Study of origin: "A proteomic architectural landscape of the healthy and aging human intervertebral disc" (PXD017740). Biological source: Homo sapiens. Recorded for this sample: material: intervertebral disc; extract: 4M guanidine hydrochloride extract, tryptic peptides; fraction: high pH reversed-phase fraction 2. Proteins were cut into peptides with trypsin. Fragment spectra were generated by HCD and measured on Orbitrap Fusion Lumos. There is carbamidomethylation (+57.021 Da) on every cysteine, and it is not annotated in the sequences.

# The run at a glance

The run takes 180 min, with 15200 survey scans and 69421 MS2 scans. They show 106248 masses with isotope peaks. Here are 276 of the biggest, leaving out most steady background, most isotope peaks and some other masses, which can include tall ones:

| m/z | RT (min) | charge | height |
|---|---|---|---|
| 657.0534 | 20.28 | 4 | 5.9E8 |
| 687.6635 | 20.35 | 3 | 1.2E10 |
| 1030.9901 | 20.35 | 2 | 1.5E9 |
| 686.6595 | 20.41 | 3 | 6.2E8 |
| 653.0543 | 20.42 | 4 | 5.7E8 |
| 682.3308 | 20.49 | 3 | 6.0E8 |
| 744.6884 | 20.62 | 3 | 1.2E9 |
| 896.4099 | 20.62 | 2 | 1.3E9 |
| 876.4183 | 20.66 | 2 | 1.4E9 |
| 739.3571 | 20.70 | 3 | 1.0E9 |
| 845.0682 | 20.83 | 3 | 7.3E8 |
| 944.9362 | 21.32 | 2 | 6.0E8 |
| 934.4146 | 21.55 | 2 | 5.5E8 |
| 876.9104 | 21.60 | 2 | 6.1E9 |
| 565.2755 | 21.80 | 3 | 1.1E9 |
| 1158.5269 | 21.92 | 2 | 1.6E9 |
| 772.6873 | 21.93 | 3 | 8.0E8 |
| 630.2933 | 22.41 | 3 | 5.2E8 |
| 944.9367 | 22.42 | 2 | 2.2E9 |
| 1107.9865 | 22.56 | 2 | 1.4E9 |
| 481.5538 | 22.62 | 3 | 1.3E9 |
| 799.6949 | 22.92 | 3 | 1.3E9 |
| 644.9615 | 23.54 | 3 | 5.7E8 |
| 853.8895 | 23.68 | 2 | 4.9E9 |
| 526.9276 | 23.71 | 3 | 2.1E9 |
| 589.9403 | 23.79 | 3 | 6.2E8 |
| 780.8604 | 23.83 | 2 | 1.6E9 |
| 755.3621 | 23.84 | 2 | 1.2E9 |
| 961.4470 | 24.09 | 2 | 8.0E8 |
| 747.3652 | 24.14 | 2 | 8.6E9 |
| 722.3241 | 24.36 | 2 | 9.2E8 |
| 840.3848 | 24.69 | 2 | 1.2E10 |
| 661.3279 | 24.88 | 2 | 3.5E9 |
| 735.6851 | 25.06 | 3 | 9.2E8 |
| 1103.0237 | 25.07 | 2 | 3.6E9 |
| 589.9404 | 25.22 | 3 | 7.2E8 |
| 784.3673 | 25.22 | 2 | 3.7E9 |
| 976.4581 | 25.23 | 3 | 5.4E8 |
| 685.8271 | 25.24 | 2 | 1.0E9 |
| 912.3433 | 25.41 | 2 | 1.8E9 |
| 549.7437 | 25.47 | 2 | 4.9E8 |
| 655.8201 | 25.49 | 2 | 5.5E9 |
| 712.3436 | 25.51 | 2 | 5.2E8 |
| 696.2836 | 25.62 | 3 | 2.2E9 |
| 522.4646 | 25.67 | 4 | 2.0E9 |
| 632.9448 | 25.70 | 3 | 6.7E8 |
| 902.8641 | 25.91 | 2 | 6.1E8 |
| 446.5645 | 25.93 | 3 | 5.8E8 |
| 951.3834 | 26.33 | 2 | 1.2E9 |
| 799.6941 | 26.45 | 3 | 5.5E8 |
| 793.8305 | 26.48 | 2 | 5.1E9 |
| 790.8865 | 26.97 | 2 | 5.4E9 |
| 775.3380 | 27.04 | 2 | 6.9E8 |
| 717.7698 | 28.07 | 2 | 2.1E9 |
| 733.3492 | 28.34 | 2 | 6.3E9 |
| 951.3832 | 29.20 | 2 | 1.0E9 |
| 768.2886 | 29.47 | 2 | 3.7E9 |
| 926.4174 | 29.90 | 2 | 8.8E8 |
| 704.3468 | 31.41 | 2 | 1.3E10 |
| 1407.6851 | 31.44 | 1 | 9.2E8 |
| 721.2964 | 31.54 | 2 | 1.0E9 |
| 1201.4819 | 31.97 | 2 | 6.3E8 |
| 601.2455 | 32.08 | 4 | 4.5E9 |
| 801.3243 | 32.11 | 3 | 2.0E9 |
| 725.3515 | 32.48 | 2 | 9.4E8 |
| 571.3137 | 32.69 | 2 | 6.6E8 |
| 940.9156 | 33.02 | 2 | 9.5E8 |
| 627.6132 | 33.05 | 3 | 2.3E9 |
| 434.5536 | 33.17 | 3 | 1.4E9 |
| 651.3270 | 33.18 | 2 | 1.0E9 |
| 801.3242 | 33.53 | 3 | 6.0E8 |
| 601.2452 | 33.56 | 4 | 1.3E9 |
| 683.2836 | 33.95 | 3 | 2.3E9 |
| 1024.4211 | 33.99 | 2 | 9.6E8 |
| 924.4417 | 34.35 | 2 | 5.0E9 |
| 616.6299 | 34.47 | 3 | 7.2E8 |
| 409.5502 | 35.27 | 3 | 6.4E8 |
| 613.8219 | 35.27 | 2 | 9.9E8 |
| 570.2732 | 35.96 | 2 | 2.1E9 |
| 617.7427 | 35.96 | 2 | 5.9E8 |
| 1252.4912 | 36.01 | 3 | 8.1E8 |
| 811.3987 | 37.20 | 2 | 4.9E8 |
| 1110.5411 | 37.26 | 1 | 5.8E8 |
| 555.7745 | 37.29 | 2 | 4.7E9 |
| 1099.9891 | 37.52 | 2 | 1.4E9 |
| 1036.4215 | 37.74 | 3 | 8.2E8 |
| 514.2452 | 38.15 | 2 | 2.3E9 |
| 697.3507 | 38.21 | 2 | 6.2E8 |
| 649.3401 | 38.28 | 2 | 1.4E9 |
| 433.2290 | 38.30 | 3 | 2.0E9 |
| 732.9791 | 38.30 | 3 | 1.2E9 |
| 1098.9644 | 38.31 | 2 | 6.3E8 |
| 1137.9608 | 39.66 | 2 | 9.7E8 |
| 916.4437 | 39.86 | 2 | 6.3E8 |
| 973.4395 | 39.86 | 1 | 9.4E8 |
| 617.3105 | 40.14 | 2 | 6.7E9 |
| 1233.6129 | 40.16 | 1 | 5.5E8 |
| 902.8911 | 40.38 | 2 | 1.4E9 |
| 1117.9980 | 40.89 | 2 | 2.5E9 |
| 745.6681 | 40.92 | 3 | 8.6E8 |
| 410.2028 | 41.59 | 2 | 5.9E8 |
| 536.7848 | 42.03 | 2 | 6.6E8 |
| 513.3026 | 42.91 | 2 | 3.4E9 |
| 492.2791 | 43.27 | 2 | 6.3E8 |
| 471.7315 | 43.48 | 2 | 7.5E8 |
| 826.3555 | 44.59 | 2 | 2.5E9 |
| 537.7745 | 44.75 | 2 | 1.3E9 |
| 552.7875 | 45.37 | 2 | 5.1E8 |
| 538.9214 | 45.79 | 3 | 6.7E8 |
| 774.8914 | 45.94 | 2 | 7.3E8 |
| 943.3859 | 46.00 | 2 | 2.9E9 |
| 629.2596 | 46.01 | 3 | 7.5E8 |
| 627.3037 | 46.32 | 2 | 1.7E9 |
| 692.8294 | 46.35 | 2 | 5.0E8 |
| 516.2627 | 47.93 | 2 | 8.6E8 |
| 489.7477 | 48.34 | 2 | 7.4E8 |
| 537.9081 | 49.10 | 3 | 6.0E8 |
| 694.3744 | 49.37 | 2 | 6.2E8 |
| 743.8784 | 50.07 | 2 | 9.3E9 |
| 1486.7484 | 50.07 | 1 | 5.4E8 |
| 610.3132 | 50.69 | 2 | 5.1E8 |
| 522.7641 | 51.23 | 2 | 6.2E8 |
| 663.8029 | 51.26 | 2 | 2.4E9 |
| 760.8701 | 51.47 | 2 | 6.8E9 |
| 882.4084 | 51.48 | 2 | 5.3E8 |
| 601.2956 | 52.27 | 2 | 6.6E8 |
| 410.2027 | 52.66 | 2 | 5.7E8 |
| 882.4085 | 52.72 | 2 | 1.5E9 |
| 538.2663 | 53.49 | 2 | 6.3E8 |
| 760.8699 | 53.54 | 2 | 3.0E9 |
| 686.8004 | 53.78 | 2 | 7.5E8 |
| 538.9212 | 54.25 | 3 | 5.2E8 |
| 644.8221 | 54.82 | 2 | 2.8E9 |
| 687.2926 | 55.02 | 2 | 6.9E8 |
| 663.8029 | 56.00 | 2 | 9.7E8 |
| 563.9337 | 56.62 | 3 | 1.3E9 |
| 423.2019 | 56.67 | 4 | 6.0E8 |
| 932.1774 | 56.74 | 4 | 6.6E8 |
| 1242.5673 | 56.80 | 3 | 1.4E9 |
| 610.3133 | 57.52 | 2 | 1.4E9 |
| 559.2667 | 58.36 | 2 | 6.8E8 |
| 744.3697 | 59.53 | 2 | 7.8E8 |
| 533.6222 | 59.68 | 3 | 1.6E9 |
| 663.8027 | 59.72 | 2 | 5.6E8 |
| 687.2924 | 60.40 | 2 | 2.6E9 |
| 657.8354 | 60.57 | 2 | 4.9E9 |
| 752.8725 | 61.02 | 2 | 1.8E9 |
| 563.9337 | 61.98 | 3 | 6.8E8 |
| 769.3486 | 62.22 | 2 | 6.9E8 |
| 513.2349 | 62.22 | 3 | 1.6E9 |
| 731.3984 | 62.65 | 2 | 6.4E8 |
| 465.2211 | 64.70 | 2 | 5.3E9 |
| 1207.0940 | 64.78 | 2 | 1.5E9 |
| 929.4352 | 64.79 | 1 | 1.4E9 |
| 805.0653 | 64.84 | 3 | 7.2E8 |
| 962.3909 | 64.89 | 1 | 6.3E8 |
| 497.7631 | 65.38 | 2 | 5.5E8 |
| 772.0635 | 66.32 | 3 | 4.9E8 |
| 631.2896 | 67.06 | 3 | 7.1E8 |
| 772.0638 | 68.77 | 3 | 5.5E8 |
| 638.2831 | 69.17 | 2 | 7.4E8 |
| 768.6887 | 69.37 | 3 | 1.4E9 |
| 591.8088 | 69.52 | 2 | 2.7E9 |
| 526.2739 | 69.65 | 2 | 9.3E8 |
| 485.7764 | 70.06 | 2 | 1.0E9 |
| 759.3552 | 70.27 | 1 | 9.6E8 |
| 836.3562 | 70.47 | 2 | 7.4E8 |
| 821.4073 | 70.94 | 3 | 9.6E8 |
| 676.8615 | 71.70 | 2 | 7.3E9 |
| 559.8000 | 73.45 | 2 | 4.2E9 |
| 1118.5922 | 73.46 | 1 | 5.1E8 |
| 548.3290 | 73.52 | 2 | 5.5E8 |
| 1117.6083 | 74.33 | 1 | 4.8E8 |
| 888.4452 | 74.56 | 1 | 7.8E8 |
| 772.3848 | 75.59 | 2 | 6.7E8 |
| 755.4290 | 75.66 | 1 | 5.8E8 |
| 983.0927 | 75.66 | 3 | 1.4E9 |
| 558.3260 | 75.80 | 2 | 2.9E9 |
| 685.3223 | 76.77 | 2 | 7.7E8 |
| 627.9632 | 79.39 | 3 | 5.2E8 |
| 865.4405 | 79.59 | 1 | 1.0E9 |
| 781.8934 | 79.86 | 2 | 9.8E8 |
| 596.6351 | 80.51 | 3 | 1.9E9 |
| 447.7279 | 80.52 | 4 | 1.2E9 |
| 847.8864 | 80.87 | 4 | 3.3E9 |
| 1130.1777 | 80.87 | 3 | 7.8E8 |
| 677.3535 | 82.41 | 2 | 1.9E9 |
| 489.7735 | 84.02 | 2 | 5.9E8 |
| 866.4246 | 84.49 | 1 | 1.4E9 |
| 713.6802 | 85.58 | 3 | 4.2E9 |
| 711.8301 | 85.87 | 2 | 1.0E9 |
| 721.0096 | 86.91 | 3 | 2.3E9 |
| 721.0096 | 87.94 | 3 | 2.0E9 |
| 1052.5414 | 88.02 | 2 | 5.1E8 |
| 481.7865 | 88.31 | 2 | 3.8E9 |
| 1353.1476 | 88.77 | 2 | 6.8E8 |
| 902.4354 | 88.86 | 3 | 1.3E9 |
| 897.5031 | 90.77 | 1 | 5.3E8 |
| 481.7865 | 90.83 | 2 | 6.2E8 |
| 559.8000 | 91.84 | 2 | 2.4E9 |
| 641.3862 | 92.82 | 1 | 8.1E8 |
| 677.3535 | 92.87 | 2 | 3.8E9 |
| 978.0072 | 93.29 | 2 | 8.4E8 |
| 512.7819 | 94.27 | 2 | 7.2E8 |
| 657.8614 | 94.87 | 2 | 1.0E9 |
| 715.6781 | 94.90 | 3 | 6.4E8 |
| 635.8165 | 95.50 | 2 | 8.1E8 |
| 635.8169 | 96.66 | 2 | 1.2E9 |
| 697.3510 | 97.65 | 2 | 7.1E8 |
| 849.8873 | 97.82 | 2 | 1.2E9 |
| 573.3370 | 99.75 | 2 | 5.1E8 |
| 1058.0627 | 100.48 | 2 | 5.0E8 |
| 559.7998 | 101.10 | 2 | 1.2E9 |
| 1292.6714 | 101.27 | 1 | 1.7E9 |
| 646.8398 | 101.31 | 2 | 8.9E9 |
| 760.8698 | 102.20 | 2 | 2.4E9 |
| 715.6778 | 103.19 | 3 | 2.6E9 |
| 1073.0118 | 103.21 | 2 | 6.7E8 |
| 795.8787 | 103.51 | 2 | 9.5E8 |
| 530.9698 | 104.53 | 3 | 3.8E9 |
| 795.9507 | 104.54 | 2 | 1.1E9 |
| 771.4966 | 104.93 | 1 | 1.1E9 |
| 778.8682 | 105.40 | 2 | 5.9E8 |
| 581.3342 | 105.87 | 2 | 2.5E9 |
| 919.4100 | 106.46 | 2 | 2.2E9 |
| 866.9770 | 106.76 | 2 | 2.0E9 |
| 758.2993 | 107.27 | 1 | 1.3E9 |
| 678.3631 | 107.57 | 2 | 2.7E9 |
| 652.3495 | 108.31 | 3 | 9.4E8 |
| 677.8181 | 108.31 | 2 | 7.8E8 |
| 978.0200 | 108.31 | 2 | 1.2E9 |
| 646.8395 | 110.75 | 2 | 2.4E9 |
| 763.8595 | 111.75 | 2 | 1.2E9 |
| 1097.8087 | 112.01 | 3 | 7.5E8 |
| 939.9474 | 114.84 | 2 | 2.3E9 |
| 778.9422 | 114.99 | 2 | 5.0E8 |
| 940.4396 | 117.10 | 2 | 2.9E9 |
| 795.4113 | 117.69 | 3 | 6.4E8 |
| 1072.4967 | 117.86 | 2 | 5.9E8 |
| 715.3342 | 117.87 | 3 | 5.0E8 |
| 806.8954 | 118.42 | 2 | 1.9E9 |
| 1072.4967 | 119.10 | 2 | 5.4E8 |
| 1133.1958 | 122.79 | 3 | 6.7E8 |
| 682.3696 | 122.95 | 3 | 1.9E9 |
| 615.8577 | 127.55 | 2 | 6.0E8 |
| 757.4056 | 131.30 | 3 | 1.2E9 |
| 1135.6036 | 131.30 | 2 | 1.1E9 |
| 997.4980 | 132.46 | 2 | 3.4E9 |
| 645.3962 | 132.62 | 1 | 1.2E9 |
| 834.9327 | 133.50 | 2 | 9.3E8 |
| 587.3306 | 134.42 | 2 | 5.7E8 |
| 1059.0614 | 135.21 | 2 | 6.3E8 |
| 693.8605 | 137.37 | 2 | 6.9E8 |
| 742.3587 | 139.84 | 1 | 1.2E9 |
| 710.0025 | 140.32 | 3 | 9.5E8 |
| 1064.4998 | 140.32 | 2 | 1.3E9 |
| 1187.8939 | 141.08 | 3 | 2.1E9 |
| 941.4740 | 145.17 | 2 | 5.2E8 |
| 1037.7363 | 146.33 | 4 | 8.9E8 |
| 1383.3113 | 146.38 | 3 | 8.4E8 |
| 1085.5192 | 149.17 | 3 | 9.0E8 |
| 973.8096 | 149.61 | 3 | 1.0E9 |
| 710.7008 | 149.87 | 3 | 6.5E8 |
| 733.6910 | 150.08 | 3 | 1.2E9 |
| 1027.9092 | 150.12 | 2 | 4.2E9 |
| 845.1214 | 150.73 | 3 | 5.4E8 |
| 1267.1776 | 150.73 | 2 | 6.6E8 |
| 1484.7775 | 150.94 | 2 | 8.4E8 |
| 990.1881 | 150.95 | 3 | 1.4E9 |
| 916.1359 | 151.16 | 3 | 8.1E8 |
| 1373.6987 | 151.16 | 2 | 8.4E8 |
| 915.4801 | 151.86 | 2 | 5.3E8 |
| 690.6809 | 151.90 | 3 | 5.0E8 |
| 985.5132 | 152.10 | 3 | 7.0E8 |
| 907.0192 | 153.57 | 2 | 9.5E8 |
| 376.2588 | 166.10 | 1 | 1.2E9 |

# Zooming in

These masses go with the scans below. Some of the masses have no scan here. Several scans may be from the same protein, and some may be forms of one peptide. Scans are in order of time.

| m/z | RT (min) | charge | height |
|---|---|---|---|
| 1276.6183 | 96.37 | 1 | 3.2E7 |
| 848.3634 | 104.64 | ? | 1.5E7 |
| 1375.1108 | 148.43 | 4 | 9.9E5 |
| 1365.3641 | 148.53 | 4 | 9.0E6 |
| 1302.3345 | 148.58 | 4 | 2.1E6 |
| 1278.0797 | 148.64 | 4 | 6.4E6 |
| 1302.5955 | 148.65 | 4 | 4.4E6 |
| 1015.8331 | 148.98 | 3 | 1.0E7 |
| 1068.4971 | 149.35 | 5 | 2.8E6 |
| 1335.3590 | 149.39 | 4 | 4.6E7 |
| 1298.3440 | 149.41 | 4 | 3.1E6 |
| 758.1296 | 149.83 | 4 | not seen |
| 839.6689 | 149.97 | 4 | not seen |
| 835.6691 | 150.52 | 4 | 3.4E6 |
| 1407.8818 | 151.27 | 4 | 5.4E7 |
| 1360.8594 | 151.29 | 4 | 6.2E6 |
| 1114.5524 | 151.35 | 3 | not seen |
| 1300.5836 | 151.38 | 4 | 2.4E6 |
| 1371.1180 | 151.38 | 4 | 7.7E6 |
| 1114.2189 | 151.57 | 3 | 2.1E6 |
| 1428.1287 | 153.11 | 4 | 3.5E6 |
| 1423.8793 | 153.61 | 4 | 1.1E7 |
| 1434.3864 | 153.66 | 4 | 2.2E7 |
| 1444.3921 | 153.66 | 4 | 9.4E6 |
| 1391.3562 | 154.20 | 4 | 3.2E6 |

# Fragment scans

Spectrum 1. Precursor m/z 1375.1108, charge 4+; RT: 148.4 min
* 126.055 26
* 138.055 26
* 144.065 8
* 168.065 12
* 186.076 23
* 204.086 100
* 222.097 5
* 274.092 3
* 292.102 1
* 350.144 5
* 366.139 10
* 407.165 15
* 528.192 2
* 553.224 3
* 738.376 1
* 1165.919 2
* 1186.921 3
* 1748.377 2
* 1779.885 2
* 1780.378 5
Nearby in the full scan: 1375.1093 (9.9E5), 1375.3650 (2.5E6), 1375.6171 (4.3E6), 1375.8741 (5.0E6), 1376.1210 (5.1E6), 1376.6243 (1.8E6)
Assignment: none found

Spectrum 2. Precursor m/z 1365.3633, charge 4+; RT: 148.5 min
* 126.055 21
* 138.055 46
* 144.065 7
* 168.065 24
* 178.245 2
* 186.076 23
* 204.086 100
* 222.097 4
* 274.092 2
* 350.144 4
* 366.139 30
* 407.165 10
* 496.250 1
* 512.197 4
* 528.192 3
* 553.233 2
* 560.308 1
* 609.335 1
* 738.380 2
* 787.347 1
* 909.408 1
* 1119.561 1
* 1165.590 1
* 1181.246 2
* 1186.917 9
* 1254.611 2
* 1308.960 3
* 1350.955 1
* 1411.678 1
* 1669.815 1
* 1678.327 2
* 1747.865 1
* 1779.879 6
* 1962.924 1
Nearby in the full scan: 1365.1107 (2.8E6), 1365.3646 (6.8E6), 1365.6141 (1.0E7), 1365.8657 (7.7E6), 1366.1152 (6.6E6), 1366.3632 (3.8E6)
Assignment: unknown

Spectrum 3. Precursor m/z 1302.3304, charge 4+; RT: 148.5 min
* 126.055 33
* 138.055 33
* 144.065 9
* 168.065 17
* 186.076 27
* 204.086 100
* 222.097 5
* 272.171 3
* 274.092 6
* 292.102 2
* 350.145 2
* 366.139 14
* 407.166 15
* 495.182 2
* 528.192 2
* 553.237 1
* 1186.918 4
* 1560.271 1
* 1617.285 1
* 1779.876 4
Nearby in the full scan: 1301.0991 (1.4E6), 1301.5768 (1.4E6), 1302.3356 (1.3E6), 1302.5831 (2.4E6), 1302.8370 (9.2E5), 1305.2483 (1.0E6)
Assignment: unassigned

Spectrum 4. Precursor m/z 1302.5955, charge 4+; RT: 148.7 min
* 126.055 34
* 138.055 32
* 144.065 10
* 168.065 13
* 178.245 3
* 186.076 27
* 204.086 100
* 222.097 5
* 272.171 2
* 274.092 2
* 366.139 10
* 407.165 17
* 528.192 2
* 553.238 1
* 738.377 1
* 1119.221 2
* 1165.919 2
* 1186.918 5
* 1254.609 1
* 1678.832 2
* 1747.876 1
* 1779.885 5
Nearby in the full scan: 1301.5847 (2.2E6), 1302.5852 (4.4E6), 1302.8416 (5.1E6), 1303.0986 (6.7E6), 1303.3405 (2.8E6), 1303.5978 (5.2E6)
Assignment: unidentified

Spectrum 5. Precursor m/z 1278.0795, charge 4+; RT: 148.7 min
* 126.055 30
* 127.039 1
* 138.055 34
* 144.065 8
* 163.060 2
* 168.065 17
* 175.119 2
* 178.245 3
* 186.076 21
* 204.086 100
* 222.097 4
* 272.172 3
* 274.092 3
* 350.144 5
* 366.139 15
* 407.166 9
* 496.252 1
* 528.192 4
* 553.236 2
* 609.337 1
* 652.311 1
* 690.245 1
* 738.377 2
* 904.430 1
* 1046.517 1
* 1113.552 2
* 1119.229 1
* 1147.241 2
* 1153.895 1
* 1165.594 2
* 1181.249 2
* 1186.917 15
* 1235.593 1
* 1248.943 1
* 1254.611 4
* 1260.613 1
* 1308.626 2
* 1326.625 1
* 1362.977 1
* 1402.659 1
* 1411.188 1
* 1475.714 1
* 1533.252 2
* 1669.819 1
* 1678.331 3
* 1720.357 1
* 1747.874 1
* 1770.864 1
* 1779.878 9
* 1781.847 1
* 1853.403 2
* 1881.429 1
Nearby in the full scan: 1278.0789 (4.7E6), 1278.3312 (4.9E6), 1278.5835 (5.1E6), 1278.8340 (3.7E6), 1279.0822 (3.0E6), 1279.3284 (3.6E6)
Assignment: VPNNALEGLENLTALYLQHNEIQEVGSSM(ox)R plus an N-glycan near 1753 Da; its composition is open, taking the precursor as the M+1 isotope peak (confidence 90%)
Source protein: Fibromodulin (FMOD, Q06828)
Annotated peaks: 175.12 is y1 +R; 553.24 is y5; 652.31 is y6 +V; 1402.66 is y12; 1046.52 is y18²⁺; 496.25 is b5; 609.34 is b6 +L; 738.38 is b7 +E; 138.06 is ox HexNAc fragment; 144.07 is ox HexNAc fragment; 168.07 is ox HexNAc-2H2O; 186.08 is ox HexNAc-H2O; 204.09 is ox HexNAc; 366.14 is ox HexHexNAc; 528.19 is ox Hex2HexNAc; 1119.23 is Y0³⁺; 1186.92 is Y1³⁺; 1235.59 is Y1+Fuc³⁺; 1254.61 is Y2³⁺; 1308.63 is Y3³⁺; 1678.33 is Y0²⁺; 1779.88 is Y1²⁺; 1881.43 is Y2²⁺

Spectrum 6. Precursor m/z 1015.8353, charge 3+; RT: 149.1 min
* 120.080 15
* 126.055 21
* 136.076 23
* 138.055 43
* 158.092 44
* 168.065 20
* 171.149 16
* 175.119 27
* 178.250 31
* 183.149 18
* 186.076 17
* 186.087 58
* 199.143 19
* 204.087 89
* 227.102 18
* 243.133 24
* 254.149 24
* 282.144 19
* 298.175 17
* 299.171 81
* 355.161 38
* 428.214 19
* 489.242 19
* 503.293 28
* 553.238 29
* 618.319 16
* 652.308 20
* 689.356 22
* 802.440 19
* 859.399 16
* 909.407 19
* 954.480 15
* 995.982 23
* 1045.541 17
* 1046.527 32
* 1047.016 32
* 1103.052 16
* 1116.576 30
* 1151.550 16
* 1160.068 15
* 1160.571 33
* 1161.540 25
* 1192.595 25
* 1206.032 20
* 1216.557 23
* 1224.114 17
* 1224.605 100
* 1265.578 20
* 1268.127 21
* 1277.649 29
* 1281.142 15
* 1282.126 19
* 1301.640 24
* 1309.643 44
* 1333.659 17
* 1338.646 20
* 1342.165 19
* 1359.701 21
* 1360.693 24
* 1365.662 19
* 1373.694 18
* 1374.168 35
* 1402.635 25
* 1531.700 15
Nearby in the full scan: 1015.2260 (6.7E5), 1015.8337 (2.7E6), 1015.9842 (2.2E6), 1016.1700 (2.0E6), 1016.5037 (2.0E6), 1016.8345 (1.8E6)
Assignment: NALEGLENLTALYLQHNEIQEVGSSM(ox)R (confidence 99%)
Source protein: Fibromodulin (FMOD, Q06828)
Annotated peaks: 175.12 is y1 +R; 553.24 is y5; 652.31 is y6 +V; 909.41 is y8 +QE; 1151.55 is y10 +EI; 1265.58 is y11 +N; 1402.64 is y12 +H; 995.98 is y17²⁺; 1103.05 is y19²⁺ +LT; 1160.07 is y20²⁺ +N; 1224.61 is y21²⁺ +E; 1281.14 is y22²⁺ +L; 1309.64 is y23²⁺ +G; 1374.17 is y24²⁺ +E; 186.09 is b2 +NA; 299.17 is b3 +L; 428.21 is b4 +E; 954.48 is b9; 489.24 is y5-CH4SO; 1338.65 is y12-CH4SO; 1192.60 is y21-CH4SO²⁺; 1277.65 is y23-CH4SO²⁺; 1342.17 is y24-CH4SO²⁺; 1365.66 is y24-NH3²⁺; 282.14 is b3-NH3; 158.09 is a2; 243.13 is internal LE; 136.08 is Imm-Y; 1160.57 is y20²⁺ iso1

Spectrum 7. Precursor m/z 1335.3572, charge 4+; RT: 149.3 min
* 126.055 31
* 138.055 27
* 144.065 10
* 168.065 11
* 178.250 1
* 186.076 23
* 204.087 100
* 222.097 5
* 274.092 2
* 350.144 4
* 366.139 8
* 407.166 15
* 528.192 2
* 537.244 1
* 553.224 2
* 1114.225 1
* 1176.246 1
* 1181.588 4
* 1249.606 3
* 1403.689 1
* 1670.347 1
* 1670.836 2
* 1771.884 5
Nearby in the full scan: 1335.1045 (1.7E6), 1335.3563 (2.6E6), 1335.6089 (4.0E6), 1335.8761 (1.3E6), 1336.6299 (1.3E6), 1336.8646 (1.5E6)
Assignment: unassigned

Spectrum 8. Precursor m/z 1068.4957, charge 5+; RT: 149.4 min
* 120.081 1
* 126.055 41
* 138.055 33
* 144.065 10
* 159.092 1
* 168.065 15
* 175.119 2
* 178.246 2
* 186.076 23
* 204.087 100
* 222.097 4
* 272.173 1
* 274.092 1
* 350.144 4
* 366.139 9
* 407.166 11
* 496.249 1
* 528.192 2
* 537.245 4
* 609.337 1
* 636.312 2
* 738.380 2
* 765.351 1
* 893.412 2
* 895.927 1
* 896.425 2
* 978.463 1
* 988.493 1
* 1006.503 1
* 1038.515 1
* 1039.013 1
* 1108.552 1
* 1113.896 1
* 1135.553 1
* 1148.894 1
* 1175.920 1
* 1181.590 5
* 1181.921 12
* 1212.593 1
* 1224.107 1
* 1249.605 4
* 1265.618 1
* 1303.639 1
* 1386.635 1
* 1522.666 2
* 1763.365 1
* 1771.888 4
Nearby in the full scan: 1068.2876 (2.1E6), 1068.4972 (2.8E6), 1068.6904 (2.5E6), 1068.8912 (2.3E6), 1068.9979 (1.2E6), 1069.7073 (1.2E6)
Assignment: VPNNALEGLENLTALYLQHNEIQEVGSSMR plus an N-glycan near 1997 Da; its composition is open, taking the precursor as the M+2 isotope peak (confidence 90%)
Source protein: Fibromodulin (FMOD, Q06828)
Annotated peaks: 175.12 is y1 +R; 537.25 is y5; 636.31 is y6 +V; 765.35 is y7 +E; 893.41 is y8 +Q; 1006.50 is y9 +I; 1135.55 is y10 +E; 1249.61 is y11 +N; 1386.64 is y12 +H; 895.93 is y15²⁺ +YLQ; 1038.52 is y18²⁺ +TAL; 496.25 is b5; 609.34 is b6 +L; 738.38 is b7 +E; 988.49 is y9-H2O; 138.06 is ox HexNAc fragment; 144.07 is ox HexNAc fragment; 168.07 is ox HexNAc-2H2O; 186.08 is ox HexNAc-H2O; 204.09 is ox HexNAc; 366.14 is ox HexHexNAc; 528.19 is ox Hex2HexNAc; 1113.90 is Y0³⁺; 1181.59 is Y1³⁺; 1771.89 is Y1²⁺; 896.43 is y15²⁺ iso1; 1039.01 is y18²⁺ iso1; 1181.92 is Y1³⁺ iso1

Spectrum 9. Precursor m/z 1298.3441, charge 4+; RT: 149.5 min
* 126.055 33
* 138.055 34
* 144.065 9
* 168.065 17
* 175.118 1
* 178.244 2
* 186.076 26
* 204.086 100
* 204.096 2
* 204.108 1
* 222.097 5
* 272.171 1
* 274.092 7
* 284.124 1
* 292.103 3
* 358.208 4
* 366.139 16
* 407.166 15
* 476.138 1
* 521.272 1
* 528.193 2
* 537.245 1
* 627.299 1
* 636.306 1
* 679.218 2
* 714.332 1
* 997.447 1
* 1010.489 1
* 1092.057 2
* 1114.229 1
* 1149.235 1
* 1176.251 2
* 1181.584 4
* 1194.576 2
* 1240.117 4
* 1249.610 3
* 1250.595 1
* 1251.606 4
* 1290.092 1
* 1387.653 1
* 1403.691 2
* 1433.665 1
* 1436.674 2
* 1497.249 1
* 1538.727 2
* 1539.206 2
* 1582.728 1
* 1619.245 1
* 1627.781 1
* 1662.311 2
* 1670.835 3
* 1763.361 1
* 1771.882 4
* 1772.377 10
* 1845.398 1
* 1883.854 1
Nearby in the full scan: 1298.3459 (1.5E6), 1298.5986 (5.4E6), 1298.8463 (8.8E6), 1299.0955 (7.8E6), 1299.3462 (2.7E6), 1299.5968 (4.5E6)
Assignment: unidentified

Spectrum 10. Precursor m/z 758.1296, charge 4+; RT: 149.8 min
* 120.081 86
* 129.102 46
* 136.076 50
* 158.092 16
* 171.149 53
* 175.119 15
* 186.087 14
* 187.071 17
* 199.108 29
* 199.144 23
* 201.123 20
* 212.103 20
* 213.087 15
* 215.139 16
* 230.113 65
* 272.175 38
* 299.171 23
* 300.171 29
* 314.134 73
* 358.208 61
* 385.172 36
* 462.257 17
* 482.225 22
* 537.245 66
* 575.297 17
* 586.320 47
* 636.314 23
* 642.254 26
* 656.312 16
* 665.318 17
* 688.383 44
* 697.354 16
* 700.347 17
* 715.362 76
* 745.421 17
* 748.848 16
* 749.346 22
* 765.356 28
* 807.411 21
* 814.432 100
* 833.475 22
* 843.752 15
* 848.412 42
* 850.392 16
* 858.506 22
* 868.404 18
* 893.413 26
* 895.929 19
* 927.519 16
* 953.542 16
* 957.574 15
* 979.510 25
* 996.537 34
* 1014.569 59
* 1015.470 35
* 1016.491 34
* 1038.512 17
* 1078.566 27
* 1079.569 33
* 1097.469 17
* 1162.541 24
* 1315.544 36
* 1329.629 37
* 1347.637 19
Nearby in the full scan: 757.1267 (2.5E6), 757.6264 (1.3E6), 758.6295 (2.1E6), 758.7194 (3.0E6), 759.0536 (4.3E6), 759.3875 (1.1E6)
Against scan 6, this peptide measures about 15.99 Da lighter. Recurring here: scan 6's b2, b3 and y1. Shifted by that mass: that scan's y5 to 537.25, y6 to 636.31, y8 to 893.41.
Assignment: NALEGLENLTALYLQHNEIQEVGSSMR (confidence 90%)
Source protein: Fibromodulin (FMOD, Q06828)
Annotated peaks: 175.12 is y1 +R; 537.25 is y5; 636.31 is y6 +V; 765.36 is y7 +E; 893.41 is y8 +Q; 895.93 is y15²⁺; 1038.51 is y18²⁺ +TAL; 186.09 is b2 +NA; 299.17 is b3 +L; 748.85 is y13-H2O²⁺; 749.35 is y13-NH3²⁺; 158.09 is a2; 136.08 is Imm-Y

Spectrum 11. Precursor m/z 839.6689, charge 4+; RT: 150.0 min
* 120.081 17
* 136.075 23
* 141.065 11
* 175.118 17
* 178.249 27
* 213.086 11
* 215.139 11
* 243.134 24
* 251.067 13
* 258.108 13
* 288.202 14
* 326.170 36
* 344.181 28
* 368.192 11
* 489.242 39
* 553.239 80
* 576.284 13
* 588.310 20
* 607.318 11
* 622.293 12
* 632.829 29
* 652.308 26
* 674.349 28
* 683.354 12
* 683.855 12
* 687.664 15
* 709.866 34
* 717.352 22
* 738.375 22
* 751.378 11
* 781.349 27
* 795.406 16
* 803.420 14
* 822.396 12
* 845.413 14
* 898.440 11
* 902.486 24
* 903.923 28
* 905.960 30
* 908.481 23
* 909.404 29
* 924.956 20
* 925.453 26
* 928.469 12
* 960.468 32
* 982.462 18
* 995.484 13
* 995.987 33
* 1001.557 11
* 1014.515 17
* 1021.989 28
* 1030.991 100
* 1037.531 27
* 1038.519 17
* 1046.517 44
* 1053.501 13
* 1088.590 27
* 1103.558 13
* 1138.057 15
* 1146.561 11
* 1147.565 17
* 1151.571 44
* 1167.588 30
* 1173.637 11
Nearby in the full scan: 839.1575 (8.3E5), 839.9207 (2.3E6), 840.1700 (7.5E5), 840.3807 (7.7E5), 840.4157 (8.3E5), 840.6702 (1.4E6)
Compared with scan 6, the neutral mass is about 310.16 Da heavier. Shared peaks include that scan's y1, y5, y6, y8 and y17²⁺. Shifted by that mass: that scan's b4 to 738.38 (b7 here).
Assignment: VPNNALEGLENLTALYLQHNEIQEVGSSM(ox)R (confidence 95%)
Source protein: Fibromodulin (FMOD, Q06828)
Annotated peaks: 175.12 is y1 +R; 553.24 is y5; 652.31 is y6 +V; 781.35 is y7 +E; 909.40 is y8 +Q; 822.40 is y14²⁺; 903.92 is y15²⁺ +Y; 960.47 is y16²⁺ +L; 995.99 is y17²⁺ +A; 1046.52 is y18²⁺ +T; 738.38 is b7; 795.41 is b8 +G; 908.48 is b9 +L; 1037.53 is b10 +E; 1151.57 is b11 +N; 1167.59 is b21²⁺; 489.24 is y5-CH4SO; 588.31 is y6-CH4SO; 717.35 is y7-CH4SO; 845.41 is y8-CH4SO; 928.47 is y16-CH4SO²⁺; 1014.52 is y18-CH4SO²⁺; 136.08 is Imm-Y

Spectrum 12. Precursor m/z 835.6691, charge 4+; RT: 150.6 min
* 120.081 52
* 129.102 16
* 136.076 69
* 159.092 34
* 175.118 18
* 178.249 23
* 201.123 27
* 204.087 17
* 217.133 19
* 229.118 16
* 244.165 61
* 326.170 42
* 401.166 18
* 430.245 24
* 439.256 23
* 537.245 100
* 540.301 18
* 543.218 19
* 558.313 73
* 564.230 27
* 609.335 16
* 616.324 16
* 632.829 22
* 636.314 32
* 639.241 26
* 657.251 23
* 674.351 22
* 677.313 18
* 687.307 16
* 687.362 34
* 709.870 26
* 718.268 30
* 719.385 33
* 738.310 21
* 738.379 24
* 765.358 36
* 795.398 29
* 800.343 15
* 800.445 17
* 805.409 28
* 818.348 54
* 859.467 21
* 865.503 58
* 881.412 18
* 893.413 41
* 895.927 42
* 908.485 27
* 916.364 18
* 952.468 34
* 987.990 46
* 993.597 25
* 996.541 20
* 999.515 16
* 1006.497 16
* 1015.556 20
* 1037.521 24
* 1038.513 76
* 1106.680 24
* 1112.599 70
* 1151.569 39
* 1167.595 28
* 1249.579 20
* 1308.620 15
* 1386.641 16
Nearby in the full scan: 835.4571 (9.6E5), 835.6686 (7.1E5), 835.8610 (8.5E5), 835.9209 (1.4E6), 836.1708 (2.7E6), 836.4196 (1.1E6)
Against scan 11, the neutral mass is about 16.00 Da lighter. Recurring here: that scan's b7, b8, b9, b10, b11, b21²⁺ and y1. Shifted by that mass, divided by the ion's charge: that scan's y5 to 537.25, y6 to 636.31, y7 to 765.36, y8 to 893.41, y15²⁺ to 895.93.
Assignment: VPNNALEGLENLTALYLQHNEIQEVGSSMR (confidence 98%)
Source protein: Fibromodulin (FMOD, Q06828)
Annotated peaks: 175.12 is y1 +R; 537.25 is y5; 636.31 is y6 +V; 765.36 is y7 +E; 893.41 is y8 +Q; 1006.50 is y9 +I; 1249.58 is y11 +NE; 1386.64 is y12 +H; 895.93 is y15²⁺ +YLQ; 952.47 is y16²⁺ +L; 987.99 is y17²⁺ +A; 1038.51 is y18²⁺ +T; 609.34 is b6; 738.38 is b7 +E; 795.40 is b8 +G; 908.49 is b9 +L; 1037.52 is b10 +E; 1151.57 is b11 +N; 1167.60 is b21²⁺; 136.08 is Imm-Y

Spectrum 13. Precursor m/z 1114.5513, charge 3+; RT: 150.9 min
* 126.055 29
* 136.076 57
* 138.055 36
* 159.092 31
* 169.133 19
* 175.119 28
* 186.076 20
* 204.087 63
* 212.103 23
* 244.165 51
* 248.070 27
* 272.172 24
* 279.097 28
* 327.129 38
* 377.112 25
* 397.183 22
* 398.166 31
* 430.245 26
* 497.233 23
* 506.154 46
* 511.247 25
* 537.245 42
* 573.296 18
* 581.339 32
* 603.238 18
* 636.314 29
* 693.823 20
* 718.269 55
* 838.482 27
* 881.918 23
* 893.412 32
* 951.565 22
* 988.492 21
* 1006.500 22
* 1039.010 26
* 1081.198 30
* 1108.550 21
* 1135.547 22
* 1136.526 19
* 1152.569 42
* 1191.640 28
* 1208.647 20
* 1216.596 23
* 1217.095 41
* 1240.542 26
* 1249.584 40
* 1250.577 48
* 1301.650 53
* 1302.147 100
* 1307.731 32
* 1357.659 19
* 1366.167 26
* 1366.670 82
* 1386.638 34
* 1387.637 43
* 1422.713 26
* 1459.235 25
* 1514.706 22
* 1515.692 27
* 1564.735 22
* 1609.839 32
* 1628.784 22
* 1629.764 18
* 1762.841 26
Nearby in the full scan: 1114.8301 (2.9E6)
Assignment: VPNNALEGLENLTALYLQ(deam)HNEIQEVGSSMR picked at isotope +1 (confidence 75%); alternatively VPNN(deam)ALEGLENLTALYLQHNEIQEVGSSMR picked at isotope +1 (confidence 5%)
Source protein: Fibromodulin (FMOD, Q06828), if the peptide is right
Annotated peaks (first sequence): 175.12 is y1 +R; 537.25 is y5; 636.31 is y6 +V; 893.41 is y8 +QE; 1006.50 is y9 +I; 1135.55 is y10 +E; 1249.58 is y11 +N; 1386.64 is y12 +H; 693.82 is y12²⁺; 1515.69 is y13 +Q(deam); 1628.78 is y14 +L; 988.49 is y17²⁺ +ALY; 1039.01 is y18²⁺ +T; 1152.57 is y20²⁺ +NL; 1217.10 is y21²⁺ +E; 1302.15 is y23²⁺ +GL; 1366.67 is y24²⁺ +E; 1081.20 is y29³⁺; 1357.66 is y24-H2O²⁺; 1422.71 is b26-NH3²⁺; 169.13 is a2; 1108.55 is precursor-NH3³⁺; 397.18 is internal PNNA; 136.08 is Imm-Y; 1387.64 is y12 iso1

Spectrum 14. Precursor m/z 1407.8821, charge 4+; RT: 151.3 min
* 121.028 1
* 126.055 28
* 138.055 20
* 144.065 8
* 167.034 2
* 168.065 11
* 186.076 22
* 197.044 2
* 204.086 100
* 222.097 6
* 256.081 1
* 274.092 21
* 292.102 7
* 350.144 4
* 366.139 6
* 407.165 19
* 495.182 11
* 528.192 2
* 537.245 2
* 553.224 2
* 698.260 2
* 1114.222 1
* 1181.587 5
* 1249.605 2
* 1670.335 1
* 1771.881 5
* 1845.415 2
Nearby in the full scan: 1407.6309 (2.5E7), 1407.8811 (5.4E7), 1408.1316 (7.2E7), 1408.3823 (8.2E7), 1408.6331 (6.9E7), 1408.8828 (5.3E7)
Assignment: none found

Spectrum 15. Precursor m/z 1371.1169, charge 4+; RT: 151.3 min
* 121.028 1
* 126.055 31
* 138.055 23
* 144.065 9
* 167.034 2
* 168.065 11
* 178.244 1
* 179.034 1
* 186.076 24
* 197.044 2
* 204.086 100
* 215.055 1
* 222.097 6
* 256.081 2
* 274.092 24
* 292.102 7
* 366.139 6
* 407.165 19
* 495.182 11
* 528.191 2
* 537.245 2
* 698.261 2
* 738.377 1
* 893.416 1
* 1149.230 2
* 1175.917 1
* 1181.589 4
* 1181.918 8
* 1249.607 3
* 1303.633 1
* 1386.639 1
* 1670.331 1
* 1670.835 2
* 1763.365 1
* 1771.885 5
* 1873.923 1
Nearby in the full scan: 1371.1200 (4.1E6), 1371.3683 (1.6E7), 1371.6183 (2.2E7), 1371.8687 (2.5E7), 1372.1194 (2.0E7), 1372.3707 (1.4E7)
Assignment: no confident match

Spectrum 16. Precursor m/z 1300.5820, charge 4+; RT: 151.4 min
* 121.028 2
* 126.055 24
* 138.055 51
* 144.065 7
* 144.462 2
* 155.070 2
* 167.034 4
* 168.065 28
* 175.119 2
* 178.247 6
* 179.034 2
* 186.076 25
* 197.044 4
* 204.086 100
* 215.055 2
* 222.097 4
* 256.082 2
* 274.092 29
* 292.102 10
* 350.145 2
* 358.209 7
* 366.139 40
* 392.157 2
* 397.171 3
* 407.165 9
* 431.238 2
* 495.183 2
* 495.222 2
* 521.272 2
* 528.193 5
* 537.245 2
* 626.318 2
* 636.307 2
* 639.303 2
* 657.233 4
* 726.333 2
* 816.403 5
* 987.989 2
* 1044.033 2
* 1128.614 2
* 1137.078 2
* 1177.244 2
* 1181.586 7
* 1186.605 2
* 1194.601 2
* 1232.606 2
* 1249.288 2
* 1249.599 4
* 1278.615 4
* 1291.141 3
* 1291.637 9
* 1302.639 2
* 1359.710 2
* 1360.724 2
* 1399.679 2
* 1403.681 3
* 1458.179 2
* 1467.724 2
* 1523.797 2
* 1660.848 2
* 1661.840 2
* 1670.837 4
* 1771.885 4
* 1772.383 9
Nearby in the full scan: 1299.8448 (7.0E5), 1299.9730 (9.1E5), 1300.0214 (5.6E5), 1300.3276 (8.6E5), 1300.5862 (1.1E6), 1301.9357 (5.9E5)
Assignment: no reliable match

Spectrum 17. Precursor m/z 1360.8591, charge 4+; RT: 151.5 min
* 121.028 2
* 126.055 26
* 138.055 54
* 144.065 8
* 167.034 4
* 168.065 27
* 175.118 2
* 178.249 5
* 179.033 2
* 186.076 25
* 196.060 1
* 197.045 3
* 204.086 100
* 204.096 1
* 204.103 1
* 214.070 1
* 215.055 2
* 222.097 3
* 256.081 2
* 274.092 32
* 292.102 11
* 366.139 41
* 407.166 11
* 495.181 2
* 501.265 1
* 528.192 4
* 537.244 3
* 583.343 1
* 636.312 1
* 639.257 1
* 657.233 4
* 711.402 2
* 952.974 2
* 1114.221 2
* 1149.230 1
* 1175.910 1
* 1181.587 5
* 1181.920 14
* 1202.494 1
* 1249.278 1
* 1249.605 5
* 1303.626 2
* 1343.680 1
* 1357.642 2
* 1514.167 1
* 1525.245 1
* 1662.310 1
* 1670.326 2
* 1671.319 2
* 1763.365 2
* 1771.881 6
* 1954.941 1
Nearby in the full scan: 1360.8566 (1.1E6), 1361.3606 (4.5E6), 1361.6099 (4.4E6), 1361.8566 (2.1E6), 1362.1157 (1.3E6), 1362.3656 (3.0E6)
Assignment: none found

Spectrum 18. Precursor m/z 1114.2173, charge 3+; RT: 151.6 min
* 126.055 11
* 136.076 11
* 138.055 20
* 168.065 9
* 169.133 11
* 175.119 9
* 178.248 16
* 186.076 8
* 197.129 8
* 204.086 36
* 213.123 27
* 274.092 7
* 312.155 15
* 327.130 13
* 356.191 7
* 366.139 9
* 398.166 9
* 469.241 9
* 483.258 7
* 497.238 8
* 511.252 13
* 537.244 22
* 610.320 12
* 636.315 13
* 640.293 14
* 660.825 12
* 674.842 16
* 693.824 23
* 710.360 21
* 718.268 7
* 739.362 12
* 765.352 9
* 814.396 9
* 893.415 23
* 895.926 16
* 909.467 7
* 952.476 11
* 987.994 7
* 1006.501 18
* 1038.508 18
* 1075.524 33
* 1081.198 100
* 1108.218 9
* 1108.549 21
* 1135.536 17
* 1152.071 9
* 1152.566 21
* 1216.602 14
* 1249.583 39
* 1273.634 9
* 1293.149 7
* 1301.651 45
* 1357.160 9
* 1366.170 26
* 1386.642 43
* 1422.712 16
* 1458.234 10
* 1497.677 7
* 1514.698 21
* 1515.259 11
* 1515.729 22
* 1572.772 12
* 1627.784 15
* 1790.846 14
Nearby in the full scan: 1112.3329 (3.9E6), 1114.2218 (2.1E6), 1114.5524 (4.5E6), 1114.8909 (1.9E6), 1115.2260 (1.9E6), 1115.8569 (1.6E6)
Relative to scan 12, the neutral mass is about 0.98 Da heavier. Recurring here: scan 12's y7, y8, y9, y11, y12, y15²⁺, y16²⁺ and y17²⁺. Moved by the same mass: that scan's b6 to 610.32, b7 to 739.36, b9 to 909.47, b10 to 1038.51.
Assignment: VPN(deam)NALEGLENLTALYLQHNEIQEVGSSMR (confidence 95%); alternatively VPNN(deam)ALEGLENLTALYLQHNEIQEVGSSMR (confidence 5%)
The doubt is over which residue is modified.
Source protein: Fibromodulin (FMOD, Q06828)
Annotated peaks (first sequence): 175.12 is y1 +R; 537.24 is y5; 636.32 is y6 +V; 765.35 is y7 +E; 893.42 is y8 +Q; 1006.50 is y9 +I; 1135.54 is y10 +E; 1249.58 is y11 +N; 1386.64 is y12 +H; 693.82 is y12²⁺; 1514.70 is y13 +Q; 1627.78 is y14 +L; 814.40 is y14²⁺; 1790.85 is y15 +Y; 895.93 is y15²⁺; 952.48 is y16²⁺ +L; 987.99 is y17²⁺ +A; 1152.07 is y20²⁺ +NLT; 1216.60 is y21²⁺ +E; 1301.65 is y23²⁺ +GL; 1366.17 is y24²⁺ +E; 1422.71 is y25²⁺ +L; 1458.23 is y26²⁺ +A; 1515.26 is y27²⁺ +N; 1572.77 is y28²⁺ +N(deam); 1081.20 is y29³⁺ +P; 197.13 is b2 +VP; 312.16 is b3 +N(deam); 497.24 is b5 +NA; 610.32 is b6 +L; 739.36 is b7 +E; 909.47 is b9 +GL; 1038.51 is b10 +E; 1497.68 is y13-NH3; 1357.16 is y24-H2O²⁺; 169.13 is a2; 469.24 is a5; 1108.22 is precursor-H2O³⁺; 1108.55 is precursor-NH3³⁺; 327.13 is internal PN(deam)N; 398.17 is internal PN(deam)NA; 511.25 is internal PN(deam)NAL; 640.29 is internal PN(deam)NALE; 136.08 is Imm-Y; 1152.57 is y20²⁺ iso1

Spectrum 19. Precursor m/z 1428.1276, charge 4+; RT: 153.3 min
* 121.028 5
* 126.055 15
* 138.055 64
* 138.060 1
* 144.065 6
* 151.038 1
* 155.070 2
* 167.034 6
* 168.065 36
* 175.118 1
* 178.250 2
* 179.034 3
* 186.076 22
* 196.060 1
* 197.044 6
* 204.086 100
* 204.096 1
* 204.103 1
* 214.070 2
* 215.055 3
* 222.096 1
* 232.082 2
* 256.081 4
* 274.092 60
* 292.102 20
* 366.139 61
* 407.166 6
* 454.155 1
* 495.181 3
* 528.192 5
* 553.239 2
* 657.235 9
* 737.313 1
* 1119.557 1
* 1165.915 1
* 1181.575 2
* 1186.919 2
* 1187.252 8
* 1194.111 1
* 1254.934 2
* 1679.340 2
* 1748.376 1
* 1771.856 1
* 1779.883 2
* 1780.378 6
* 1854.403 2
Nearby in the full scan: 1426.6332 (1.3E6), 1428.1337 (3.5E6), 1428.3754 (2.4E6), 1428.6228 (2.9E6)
Assignment: unidentified

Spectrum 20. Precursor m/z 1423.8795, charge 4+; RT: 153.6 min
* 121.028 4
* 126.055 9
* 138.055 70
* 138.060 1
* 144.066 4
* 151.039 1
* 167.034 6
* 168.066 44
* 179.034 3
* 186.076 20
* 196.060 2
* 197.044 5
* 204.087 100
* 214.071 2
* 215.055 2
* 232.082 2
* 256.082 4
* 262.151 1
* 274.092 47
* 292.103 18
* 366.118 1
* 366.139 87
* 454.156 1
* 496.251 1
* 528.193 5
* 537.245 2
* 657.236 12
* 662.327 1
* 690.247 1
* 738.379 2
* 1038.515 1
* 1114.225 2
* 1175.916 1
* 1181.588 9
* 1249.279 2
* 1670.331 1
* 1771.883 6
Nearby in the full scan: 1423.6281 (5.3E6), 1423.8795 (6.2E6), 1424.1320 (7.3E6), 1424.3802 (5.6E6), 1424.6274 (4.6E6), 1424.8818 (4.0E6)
Assignment: unidentified

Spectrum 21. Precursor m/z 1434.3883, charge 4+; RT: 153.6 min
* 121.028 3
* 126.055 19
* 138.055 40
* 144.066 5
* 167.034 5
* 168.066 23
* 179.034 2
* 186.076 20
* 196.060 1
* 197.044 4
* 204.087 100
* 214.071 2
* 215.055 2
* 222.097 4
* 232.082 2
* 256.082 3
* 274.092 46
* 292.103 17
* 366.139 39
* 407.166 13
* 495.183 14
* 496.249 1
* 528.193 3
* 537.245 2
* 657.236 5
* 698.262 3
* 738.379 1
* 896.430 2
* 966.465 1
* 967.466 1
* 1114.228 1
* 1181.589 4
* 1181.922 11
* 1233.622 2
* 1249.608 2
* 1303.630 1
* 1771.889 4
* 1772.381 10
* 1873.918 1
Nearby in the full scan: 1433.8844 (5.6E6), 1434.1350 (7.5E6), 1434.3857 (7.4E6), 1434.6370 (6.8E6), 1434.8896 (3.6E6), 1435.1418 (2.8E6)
Assignment: no confident match

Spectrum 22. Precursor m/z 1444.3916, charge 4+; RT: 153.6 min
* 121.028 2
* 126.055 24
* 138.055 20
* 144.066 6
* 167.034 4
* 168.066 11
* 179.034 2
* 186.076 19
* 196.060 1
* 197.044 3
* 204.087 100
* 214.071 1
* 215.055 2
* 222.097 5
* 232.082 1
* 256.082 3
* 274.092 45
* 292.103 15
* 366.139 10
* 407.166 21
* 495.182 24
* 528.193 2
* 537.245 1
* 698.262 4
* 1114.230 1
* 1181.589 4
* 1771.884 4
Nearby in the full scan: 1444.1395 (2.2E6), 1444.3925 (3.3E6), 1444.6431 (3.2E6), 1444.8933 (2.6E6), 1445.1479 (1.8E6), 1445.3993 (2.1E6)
Assignment: unidentified

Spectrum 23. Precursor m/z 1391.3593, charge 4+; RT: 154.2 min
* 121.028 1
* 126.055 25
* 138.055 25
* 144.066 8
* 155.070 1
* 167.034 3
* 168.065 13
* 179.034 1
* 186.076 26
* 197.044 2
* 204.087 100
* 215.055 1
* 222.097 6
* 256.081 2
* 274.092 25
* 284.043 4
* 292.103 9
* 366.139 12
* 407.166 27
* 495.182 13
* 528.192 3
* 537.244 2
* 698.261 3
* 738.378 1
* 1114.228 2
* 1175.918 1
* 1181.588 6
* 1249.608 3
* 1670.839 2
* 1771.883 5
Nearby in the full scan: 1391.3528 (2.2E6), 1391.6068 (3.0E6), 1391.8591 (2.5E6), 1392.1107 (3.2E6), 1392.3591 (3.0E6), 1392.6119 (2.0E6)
Assignment: unassigned

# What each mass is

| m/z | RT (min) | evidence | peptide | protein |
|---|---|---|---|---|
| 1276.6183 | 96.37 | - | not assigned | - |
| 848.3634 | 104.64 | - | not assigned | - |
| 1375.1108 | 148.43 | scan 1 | not assigned | - |
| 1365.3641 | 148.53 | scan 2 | not assigned | - |
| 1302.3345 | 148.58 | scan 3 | not assigned | - |
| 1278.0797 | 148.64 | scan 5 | VPNNALEGLENLTALYLQHNEIQEVGSSM(ox)R carrying about 1753 Da of N-glycan of unsettled composition, taking the precursor as the M+1 isotope peak | FMOD |
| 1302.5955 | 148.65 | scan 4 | not assigned | - |
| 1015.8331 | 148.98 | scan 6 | NALEGLENLTALYLQHNEIQEVGSSM(ox)R | FMOD |
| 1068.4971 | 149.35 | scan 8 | VPNNALEGLENLTALYLQHNEIQEVGSSMR carrying about 1997 Da of N-glycan of unsettled composition, taking the precursor as the M+2 isotope peak | FMOD |
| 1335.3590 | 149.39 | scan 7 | not assigned | - |
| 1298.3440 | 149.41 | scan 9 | not assigned | - |
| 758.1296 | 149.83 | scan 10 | NALEGLENLTALYLQHNEIQEVGSSMR | FMOD |
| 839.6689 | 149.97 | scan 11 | VPNNALEGLENLTALYLQHNEIQEVGSSM(ox)R | FMOD |
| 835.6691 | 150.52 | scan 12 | VPNNALEGLENLTALYLQHNEIQEVGSSMR | FMOD |
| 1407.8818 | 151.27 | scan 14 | not assigned | - |
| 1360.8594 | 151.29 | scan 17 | not assigned | - |
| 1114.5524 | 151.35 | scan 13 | VPNNALEGLENLTALYLQ(deam)HNEIQEVGSSMR picked at isotope +1 (uncertain) | FMOD, if the peptide is right |
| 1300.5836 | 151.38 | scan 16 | not assigned | - |
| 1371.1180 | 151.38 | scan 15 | not assigned | - |
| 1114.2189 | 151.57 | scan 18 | VPN(deam)NALEGLENLTALYLQHNEIQEVGSSMR (site uncertain) | FMOD |
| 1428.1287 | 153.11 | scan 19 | not assigned | - |
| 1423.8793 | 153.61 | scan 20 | not assigned | - |
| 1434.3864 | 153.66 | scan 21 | not assigned | - |
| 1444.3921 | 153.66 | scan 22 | not assigned | - |
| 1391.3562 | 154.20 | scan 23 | not assigned | - |

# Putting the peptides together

- Scans 5, 6, 8, 10, 11, 12 and 18: 2 peptides of Fibromodulin (FMOD, Q06828). These scans cover residues 191-220 of its 376 residues. Scan 13 may belong here too.